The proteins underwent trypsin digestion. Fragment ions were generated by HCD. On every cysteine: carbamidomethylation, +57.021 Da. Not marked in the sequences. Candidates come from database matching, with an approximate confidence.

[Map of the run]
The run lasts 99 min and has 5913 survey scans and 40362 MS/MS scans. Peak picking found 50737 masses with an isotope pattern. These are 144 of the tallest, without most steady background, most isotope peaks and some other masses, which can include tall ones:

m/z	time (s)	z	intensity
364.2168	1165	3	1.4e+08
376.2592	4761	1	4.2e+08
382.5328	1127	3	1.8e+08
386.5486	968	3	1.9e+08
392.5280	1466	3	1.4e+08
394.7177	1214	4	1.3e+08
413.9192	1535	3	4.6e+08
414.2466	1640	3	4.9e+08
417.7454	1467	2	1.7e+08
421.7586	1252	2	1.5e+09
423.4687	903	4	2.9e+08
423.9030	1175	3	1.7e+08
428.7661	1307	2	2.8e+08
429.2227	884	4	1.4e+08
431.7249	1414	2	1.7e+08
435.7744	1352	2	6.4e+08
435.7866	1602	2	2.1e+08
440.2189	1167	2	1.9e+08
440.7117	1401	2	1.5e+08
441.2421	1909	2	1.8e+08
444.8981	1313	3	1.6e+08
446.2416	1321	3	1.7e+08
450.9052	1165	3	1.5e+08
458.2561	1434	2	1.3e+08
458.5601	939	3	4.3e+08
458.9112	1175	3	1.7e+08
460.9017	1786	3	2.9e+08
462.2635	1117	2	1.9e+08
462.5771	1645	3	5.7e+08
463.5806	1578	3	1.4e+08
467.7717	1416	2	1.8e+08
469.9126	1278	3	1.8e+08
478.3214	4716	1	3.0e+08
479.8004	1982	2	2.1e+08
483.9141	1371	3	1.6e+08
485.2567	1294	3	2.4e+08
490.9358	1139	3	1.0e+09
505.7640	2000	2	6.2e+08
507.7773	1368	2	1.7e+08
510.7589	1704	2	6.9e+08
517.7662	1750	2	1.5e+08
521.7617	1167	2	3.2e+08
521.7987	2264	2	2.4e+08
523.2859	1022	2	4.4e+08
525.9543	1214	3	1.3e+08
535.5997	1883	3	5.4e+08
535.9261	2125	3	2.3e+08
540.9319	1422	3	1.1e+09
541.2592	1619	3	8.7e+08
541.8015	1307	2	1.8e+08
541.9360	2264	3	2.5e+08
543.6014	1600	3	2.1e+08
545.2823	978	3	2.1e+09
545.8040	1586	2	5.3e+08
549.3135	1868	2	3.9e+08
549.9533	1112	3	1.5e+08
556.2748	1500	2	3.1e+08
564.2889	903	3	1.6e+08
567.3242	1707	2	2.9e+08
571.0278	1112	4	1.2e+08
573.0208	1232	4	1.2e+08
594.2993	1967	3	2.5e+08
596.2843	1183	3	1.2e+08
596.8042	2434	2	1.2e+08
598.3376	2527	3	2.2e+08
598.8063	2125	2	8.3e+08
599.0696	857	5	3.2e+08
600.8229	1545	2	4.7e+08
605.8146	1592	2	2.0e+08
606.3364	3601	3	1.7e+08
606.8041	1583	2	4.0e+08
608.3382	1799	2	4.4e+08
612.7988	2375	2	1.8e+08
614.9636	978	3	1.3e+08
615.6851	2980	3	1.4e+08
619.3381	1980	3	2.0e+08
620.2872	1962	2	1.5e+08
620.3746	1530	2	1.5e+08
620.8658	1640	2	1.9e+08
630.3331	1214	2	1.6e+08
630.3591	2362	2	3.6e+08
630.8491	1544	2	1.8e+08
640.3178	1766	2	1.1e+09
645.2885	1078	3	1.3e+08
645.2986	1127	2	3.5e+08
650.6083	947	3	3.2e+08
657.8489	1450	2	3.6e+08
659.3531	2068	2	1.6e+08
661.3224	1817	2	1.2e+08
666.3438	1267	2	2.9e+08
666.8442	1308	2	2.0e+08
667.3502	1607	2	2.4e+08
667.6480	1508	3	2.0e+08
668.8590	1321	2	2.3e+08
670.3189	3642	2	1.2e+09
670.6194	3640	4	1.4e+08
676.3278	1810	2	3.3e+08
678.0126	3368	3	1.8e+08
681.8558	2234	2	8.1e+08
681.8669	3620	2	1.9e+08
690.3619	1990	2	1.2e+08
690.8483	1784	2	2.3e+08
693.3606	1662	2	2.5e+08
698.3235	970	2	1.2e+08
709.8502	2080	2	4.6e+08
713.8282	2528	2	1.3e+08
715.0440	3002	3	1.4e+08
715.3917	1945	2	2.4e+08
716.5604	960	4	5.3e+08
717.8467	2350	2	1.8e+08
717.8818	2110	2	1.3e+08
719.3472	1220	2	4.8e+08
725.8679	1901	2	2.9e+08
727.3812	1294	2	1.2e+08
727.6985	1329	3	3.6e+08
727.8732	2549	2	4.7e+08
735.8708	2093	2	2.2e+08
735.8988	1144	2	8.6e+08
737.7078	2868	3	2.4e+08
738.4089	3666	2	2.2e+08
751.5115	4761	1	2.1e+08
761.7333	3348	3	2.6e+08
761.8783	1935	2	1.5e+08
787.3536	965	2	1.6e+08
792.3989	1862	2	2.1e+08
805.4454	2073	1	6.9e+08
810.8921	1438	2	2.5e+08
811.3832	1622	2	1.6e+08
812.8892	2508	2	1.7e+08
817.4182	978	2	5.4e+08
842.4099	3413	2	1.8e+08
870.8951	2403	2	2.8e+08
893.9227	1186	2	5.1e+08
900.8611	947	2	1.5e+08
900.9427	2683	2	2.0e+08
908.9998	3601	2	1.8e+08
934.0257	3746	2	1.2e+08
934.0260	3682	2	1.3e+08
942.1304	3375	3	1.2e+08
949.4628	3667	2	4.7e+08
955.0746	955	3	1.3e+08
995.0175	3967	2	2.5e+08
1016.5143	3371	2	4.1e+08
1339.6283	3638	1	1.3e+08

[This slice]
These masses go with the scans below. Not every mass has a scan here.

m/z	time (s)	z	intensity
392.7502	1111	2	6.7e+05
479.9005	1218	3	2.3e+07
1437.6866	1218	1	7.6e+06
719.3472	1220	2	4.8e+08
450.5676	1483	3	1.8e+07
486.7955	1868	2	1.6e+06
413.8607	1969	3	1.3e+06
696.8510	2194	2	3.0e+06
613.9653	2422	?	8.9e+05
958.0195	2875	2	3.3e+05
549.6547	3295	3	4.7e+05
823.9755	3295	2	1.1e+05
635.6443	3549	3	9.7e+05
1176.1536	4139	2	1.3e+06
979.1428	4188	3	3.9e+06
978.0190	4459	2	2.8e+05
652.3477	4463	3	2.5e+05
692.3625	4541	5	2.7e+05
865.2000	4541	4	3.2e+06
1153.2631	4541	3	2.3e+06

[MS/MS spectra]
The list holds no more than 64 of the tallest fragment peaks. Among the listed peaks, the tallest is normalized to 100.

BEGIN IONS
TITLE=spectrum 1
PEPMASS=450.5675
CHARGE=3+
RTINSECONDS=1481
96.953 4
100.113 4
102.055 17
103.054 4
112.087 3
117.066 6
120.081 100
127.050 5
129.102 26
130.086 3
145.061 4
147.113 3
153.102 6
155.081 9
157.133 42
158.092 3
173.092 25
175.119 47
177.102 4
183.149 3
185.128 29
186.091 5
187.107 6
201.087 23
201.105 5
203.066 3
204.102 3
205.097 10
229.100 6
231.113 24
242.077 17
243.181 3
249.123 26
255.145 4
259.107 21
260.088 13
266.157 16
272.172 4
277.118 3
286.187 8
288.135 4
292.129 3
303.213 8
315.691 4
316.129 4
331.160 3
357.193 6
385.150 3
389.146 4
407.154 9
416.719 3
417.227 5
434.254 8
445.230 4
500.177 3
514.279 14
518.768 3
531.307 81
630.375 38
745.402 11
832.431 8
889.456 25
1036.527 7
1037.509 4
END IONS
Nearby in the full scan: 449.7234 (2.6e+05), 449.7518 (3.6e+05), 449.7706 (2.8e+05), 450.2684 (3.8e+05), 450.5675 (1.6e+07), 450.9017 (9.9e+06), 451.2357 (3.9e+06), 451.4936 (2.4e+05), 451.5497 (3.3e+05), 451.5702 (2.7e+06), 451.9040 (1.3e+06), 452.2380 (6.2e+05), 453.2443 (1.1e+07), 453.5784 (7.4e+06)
What each peak is:
ion	m/z
y1	175.12
y2	303.21
y3	434.25
y4	531.31
y4++	266.16
y5	630.38
y5++	315.69
y6	745.40
y7	832.43
y7++	416.72
y8	889.46
y8++	445.23
y9	1036.53
y9++	518.77
b2	185.13
y1-NH3	158.09
y2-NH3	286.19
y3-NH3	417.23
y4-NH3	514.28
a2	157.13
internal-GS-CO	117.07
internal-GS-H2O	127.05
internal-GS	145.06
internal-AE-CO	173.09
internal-FG-CO	177.10
internal-AE	201.09
internal-PM-CO	201.11
internal-SD	203.07
internal-FG	205.10
internal-PM	229.10
internal-GSD-H2O	242.08
internal-EF-CO	249.12
internal-EF-H2O	259.11
internal-GSD	260.09
internal-EF	277.12
internal-FGS	292.13
internal-PMK	357.19
internal-FGSD	407.15
Imm-E	102.06
Imm-R-NH3	112.09
Imm-F	120.08
Possible sequences:
- IAEFGSDVPMKR (almost certain)

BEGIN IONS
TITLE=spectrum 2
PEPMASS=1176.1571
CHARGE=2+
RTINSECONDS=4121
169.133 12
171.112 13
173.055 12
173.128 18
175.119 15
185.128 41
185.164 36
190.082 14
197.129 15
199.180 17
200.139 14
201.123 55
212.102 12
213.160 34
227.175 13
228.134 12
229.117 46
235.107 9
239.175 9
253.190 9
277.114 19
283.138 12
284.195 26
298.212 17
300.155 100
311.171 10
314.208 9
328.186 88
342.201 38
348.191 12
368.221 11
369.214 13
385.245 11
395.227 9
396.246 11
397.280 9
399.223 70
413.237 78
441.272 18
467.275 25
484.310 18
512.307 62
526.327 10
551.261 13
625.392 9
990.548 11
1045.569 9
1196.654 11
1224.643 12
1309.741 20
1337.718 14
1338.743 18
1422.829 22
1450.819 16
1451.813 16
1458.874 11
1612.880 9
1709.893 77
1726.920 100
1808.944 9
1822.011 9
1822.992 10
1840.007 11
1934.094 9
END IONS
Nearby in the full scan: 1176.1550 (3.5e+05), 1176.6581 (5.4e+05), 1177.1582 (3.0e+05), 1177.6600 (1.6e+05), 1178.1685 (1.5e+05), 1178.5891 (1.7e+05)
What each peak is:
ion	m/z
y2	190.08
y3	277.11
y16	1726.92
y17	1840.01
b2	213.16
b3	328.19
b4	441.27
b5	512.31
b6	625.39
y2-NH3	173.06
y16-NH3	1709.89
y17-H2O	1822.01
y17-NH3	1822.99
a2	185.16
a5	484.31
internal-PGQ	283.14
internal-LAI	298.21
internal-DLA	300.16
internal-PVN	311.17
internal-LLS	314.21
internal-LDL	342.20
internal-SFL	348.19
internal-LDLA	413.24
internal-PVNR	467.28
Possible sequences:
- VLDLAIPVNRPGQLQSFLLSGN (about even)
- VLDLAIPVNRPGQIQSFLLSGN (about even)
The sequence fits with Ile and with Leu.

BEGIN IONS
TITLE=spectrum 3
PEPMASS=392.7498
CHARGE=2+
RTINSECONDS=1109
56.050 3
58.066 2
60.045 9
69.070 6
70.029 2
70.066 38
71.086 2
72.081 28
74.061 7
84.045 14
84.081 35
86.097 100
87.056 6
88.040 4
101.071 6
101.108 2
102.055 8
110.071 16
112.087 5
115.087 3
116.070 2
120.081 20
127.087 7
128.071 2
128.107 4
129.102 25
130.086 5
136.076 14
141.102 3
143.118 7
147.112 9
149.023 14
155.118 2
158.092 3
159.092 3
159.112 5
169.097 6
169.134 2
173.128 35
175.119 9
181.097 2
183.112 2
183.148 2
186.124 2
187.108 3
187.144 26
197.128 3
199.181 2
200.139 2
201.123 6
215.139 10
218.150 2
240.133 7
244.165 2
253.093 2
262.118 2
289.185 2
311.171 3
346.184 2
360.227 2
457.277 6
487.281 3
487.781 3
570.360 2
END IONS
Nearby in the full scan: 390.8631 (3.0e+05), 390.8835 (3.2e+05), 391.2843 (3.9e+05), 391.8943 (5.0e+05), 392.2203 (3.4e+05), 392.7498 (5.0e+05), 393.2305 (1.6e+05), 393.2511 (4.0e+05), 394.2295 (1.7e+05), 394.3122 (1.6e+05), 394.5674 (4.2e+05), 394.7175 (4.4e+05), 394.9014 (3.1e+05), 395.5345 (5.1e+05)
What each peak is:
ion	m/z
y1	147.11
y2	218.15
y3	289.19
y4	360.23
y5	457.28
y6	570.36
b2	215.14
y1-H2O	129.10
y1-NH3	130.09
y2-H2O	200.14
y2-NH3	201.12
b2-H2O	197.13
a1	74.06
a2	187.14
internal-PAA	240.13
internal-PAAA	311.17
Imm-P	70.07
Imm-K-NH3	84.08
Imm-L/I	86.10
Imm-K	101.11
Possible sequences:
- TLLPAAAK (almost certain)

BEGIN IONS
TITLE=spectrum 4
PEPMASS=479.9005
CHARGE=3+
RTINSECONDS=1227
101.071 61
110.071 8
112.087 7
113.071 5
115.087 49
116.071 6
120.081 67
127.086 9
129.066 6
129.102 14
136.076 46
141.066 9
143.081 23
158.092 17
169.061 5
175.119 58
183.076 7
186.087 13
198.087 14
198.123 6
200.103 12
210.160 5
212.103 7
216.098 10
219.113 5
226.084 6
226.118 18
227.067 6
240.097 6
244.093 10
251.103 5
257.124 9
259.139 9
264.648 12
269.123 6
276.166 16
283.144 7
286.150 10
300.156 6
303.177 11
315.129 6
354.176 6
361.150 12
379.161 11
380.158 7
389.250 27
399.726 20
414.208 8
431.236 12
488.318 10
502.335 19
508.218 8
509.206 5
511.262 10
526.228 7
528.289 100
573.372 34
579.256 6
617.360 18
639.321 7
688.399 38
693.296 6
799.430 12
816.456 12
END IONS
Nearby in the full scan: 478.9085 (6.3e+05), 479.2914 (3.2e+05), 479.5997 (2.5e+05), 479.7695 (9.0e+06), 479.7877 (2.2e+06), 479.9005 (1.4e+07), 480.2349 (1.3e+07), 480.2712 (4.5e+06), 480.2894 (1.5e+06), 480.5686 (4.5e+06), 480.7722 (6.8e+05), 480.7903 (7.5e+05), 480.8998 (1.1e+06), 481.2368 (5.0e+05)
What each peak is:
ion	m/z
y1	175.12
y2	303.18
y3	431.24
y4	528.29
y4++	264.65
b2	216.10
b3	379.16
b4	526.23
y1-NH3	158.09
y2-NH3	286.15
y3-NH3	414.21
y4-NH3	511.26
y5-NH3	639.32
b2-H2O	198.09
b3-H2O	361.15
b4-H2O	508.22
b4-NH3	509.21
b5-H2O	579.26
b6-H2O	693.30
a1	101.07
internal-AN	186.09
internal-QP-CO	198.12
internal-AQ	200.10
internal-FA	219.11
internal-QP	226.12
internal-SY	251.10
internal-QQ	257.12
internal-QPQ	354.18
Imm-R-NH3	112.09
Imm-F	120.08
Imm-Y	136.08
Possible sequences:
- QSYFANAQPQQR (almost certain)
Likely also present: AAQDALLTR (2+, m/z 479.77): b2 143.08, y2 276.17, y3 389.25, y4 502.34, y5 573.37, y6 688.40, y7 816.46

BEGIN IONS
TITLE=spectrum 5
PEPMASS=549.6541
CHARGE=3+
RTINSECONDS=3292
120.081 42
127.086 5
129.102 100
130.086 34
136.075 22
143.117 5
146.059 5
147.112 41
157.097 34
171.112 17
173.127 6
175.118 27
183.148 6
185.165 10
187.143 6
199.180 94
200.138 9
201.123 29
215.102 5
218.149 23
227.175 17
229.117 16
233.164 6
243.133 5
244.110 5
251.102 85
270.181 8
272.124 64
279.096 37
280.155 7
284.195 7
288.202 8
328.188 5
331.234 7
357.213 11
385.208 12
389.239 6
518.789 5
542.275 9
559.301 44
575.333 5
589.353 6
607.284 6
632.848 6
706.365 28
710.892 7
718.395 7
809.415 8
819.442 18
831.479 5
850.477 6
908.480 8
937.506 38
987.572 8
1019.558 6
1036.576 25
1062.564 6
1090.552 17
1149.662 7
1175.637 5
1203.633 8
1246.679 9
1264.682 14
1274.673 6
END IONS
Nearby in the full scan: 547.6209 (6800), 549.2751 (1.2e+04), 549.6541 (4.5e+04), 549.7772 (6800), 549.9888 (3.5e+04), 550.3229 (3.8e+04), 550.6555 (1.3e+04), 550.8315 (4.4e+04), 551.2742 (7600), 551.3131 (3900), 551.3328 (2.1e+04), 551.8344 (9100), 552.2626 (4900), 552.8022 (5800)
What each peak is:
ion	m/z
y1	147.11
y2	218.15
y3	331.23
y7	850.48
y8	937.51
y9	1036.58
y9++	518.79
y10	1149.66
y10++	575.33
y11	1264.68
y11++	632.85
y13++	710.89
b2	227.18
b3	284.20
y1-H2O	129.10
y1-NH3	130.09
y2-H2O	200.14
y2-NH3	201.12
y9-NH3	1019.56
y11-H2O	1246.68
a2	199.18
internal-IGV	270.18
internal-GVD	272.12
internal-VDL	328.19
internal-IGVD	385.21
Imm-F	120.08
Possible sequences:
- IIGVDLVSSRFELAK (almost certain)

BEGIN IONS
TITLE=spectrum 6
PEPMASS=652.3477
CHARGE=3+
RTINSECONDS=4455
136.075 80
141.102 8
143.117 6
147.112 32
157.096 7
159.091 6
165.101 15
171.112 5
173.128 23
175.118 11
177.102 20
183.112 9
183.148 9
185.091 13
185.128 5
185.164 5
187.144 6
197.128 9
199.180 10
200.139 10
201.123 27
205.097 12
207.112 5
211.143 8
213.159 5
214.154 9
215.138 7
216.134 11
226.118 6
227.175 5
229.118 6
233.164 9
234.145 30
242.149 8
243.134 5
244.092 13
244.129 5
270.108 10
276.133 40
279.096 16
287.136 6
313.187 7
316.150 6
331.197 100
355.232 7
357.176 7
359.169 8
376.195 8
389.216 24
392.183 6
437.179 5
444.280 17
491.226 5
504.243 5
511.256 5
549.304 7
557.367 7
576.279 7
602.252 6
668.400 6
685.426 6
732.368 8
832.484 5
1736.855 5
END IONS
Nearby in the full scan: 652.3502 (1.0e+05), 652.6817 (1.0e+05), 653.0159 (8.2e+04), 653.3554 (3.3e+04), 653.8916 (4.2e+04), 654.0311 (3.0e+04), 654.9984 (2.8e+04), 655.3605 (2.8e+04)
What each peak is:
ion	m/z
y1	147.11
y2	234.15
y3	331.20
y4	444.28
y5	557.37
y6	685.43
y7	832.48
b2	205.10
b3	376.20
b4	491.23
b6	732.37
y2-H2O	216.13
y3-H2O	313.19
y3-H2O++	157.10
y6-NH3	668.40
b3-NH3	359.17
b5-NH3	602.25
a2	177.10
internal-LP-CO	183.15
internal-PS	185.09
internal-LL-CO	199.18
internal-DI-CO	201.12
internal-LP	211.14
internal-QI-CO	214.15
internal-LL	227.18
internal-DI	229.12
internal-QI	242.15
internal-DQ	244.09
internal-FQ	276.13
internal-YD	279.10
internal-K[Carbamyl]D	287.14
internal-QLL	355.23
internal-DQI	357.18
internal-IFQ	389.22
internal-IYD	392.18
internal-DIFQ	504.24
Imm-Y	136.08
Possible sequences:
- GFK[Carbamyl]DQIYDIFQLLPSK (highly likely)

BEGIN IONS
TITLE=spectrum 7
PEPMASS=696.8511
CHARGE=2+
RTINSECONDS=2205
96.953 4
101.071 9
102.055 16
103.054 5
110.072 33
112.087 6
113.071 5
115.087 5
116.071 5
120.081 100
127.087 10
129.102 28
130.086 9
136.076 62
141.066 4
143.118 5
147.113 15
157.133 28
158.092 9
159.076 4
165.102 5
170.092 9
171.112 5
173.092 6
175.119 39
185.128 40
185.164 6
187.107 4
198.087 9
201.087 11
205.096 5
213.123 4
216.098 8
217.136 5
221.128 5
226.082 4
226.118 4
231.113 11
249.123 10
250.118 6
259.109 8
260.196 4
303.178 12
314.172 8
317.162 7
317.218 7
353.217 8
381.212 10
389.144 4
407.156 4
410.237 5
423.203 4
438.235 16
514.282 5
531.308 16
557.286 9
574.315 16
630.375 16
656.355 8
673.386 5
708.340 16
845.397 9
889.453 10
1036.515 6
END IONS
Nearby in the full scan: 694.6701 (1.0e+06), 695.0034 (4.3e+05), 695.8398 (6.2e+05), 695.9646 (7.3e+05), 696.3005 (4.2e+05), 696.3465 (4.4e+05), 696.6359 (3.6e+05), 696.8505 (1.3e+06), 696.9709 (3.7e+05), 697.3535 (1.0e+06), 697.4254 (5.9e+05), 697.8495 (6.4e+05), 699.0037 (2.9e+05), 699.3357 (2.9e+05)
What each peak is: nothing assigned
Possible sequences: unknown

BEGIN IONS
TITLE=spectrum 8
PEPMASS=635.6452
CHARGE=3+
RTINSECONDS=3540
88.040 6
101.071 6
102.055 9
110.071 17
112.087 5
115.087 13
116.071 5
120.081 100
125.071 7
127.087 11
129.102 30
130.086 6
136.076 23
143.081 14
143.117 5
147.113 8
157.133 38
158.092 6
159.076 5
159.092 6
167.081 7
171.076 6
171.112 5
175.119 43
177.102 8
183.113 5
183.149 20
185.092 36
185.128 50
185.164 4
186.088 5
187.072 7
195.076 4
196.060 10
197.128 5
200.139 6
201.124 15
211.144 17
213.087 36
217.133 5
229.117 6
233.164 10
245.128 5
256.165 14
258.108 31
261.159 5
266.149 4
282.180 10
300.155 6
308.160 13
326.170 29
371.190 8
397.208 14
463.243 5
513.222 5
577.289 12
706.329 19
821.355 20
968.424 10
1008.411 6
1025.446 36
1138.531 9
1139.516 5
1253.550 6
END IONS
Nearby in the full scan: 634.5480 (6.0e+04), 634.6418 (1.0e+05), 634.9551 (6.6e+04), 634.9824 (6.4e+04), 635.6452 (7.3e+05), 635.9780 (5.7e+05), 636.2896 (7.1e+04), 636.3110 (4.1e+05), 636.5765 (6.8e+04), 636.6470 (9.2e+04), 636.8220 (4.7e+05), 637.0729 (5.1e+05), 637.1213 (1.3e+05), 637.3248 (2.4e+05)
What each peak is:
ion	m/z
y1	175.12
y3	463.24
y4	577.29
y5	706.33
y6	821.36
y7	968.42
y8	1025.45
y8++	513.22
y9	1138.53
y10	1253.55
b2	213.09
b3	326.17
b4	397.21
y1-NH3	158.09
y8-NH3	1008.41
b2-H2O	195.08
b3-H2O	308.16
a1	88.04
a2	185.09
internal-AA-CO	115.09
internal-AA	143.08
internal-LG-CO	143.12
internal-LA-CO	157.13
internal-AD-CO	159.08
internal-LG	171.11
internal-PL-CO	183.15
internal-LA	185.13
internal-AD	187.07
internal-DL-CO	201.12
internal-PL	211.14
internal-DL	229.12
internal-ALA	256.17
internal-AAD	258.11
internal-PLA	282.18
internal-ADL	300.16
internal-LAAD	371.19
Imm-E	102.06
Imm-R-NH3	112.09
Imm-F	120.08
Possible sequences:
- DPLALAADLGFDENCKR (almost certain)

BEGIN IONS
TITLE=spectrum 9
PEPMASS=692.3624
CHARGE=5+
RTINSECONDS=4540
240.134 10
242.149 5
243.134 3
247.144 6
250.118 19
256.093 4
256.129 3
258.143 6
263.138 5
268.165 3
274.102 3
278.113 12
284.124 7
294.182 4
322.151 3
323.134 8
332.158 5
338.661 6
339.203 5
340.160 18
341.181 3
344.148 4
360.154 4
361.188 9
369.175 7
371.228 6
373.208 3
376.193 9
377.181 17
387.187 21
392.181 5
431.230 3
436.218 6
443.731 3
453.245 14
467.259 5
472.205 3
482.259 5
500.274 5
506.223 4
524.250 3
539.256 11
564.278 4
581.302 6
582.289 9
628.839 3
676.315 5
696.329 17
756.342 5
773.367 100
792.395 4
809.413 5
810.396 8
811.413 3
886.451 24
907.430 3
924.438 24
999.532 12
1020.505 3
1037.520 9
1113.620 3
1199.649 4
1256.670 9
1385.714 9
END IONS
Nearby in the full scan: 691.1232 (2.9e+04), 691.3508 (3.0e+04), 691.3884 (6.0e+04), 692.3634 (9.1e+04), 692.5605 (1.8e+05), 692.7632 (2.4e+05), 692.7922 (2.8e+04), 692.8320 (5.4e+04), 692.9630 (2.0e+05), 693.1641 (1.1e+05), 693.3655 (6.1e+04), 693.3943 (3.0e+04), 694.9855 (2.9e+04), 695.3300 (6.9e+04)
What each peak is:
ion	m/z
y3	376.19
y4	539.26
y5	676.32
y5++	338.66
y6	773.37
y6++	387.19
y7	886.45
y7++	443.73
y8	999.53
y8++	500.27
y10	1199.65
y11	1256.67
y11++	628.84
y12	1385.71
y6-NH3	756.34
internal-KE-H2O	240.13
internal-QL	242.15
internal-EI	243.13
internal-FV	247.14
internal-YN-CO	250.12
internal-EGS-H2O	256.09
internal-KE	258.14
internal-EGS	274.10
internal-YN	278.11
internal-FVN	361.19
internal-EIK	371.23
internal-QDLD	472.21
Possible sequences:
- ENSQLQDLDIFVNSVEIKEGSLLLPHYNSR (highly likely)

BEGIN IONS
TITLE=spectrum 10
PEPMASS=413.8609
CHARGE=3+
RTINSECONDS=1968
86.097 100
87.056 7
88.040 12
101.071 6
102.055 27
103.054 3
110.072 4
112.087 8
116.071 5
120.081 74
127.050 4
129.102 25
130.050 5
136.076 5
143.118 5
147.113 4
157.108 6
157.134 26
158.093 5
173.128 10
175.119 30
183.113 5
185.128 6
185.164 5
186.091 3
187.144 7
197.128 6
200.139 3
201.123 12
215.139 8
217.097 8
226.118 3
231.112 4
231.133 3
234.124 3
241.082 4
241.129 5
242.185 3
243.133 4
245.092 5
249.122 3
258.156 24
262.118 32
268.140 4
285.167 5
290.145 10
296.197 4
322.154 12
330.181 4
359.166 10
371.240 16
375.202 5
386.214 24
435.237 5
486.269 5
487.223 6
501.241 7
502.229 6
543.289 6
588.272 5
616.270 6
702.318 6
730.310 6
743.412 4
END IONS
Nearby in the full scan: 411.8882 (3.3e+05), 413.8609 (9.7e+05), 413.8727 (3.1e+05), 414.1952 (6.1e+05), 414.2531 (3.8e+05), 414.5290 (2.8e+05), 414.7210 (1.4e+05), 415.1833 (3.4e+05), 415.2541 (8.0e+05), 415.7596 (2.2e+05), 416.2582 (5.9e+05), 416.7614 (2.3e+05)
What each peak is:
ion	m/z
y1	175.12
y2	322.15
y3	435.24
b2	262.12
b3	375.20
y1-H2O	157.11
y1-NH3	158.09
y2-CH4SO	258.16
y3-CH4SO	371.24
y4-CH4SO	486.27
y5-CH4SO	543.29
b2-NH3	245.09
b4-NH3	487.22
a2	234.12
internal-LE-CO	215.14
internal-LE	243.13
Imm-L/I	86.10
Imm-N	87.06
Imm-D	88.04
Imm-E	102.06
Imm-R-NH3	112.09
Imm-F	120.08
Possible sequences:
- FNLEEGDIM[Oxidation]R (highly likely)

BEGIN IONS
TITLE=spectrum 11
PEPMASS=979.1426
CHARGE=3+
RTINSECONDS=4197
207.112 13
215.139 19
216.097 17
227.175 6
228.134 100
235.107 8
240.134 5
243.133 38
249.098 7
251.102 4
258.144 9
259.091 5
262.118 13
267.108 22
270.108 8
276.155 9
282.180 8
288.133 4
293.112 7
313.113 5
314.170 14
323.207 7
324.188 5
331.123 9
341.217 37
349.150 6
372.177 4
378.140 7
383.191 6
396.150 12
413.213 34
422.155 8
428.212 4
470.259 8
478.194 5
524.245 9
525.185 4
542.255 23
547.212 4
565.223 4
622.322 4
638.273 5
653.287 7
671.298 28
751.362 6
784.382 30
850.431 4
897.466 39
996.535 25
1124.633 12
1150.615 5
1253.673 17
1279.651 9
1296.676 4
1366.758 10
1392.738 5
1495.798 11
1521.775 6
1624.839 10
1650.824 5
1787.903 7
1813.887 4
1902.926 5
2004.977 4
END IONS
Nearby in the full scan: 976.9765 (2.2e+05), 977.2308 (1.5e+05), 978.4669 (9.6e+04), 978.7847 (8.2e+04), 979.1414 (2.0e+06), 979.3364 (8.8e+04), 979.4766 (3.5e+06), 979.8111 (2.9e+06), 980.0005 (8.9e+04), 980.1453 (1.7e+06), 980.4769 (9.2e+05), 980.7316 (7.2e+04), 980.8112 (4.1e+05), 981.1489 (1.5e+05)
What each peak is: nothing assigned
Possible sequences: none found

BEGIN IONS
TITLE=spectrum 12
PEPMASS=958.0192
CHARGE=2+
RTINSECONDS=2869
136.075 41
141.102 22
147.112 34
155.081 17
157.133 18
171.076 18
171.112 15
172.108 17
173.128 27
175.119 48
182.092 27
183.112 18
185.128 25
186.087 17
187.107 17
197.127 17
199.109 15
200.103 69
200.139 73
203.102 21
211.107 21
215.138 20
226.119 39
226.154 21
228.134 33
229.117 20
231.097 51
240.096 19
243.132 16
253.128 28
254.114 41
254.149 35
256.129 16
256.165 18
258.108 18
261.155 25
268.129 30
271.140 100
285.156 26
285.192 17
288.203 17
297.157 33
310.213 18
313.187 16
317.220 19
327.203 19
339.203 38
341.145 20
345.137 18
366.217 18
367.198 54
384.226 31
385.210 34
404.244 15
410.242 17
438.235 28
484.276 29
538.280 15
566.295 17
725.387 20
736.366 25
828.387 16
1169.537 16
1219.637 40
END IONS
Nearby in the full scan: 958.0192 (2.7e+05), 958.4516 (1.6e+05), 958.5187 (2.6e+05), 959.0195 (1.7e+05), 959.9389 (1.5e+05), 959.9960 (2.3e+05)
What each peak is:
ion	m/z
y1	147.11
y2	261.16
y6	736.37
y11	1219.64
b2	200.10
b3	271.14
b4	384.23
b2-H2O	182.09
b3-H2O	253.13
b3-NH3	254.11
b4-H2O	366.22
b4-NH3	367.20
b5-NH3	438.24
b7-NH3	566.30
a2	172.11
internal-AAL	256.17
internal-LAAG	313.19
internal-AALA	327.20
internal-AGIP	339.20
internal-PTSV	385.21
internal-PTSVV	484.28
Possible sequences:
- QAALAAGIPTSVVCTTINK (highly likely)

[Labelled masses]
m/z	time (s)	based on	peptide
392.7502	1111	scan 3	TLLPAAAK
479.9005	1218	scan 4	QSYFANAQPQQR
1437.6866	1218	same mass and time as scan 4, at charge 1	QSYFANAQPQQR
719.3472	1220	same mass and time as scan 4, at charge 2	QSYFANAQPQQR
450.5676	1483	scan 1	IAEFGSDVPMKR
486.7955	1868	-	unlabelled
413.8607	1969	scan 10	FNLEEGDIM[Oxidation]R
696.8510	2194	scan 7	unlabelled
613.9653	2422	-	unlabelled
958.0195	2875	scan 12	QAALAAGIPTSVVCTTINK
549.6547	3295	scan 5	IIGVDLVSSRFELAK
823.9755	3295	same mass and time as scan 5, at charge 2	IIGVDLVSSRFELAK
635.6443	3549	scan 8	DPLALAADLGFDENCKR
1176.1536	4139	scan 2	VLDLAIPVNRPGQLQSFLLSGN (I or L uncertain)
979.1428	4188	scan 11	unlabelled
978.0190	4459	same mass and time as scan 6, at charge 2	GFK[Carbamyl]DQIYDIFQLLPSK
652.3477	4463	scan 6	GFK[Carbamyl]DQIYDIFQLLPSK
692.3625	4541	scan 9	ENSQLQDLDIFVNSVEIKEGSLLLPHYNSR
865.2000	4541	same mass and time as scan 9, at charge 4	ENSQLQDLDIFVNSVEIKEGSLLLPHYNSR
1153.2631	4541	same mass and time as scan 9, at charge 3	ENSQLQDLDIFVNSVEIKEGSLLLPHYNSR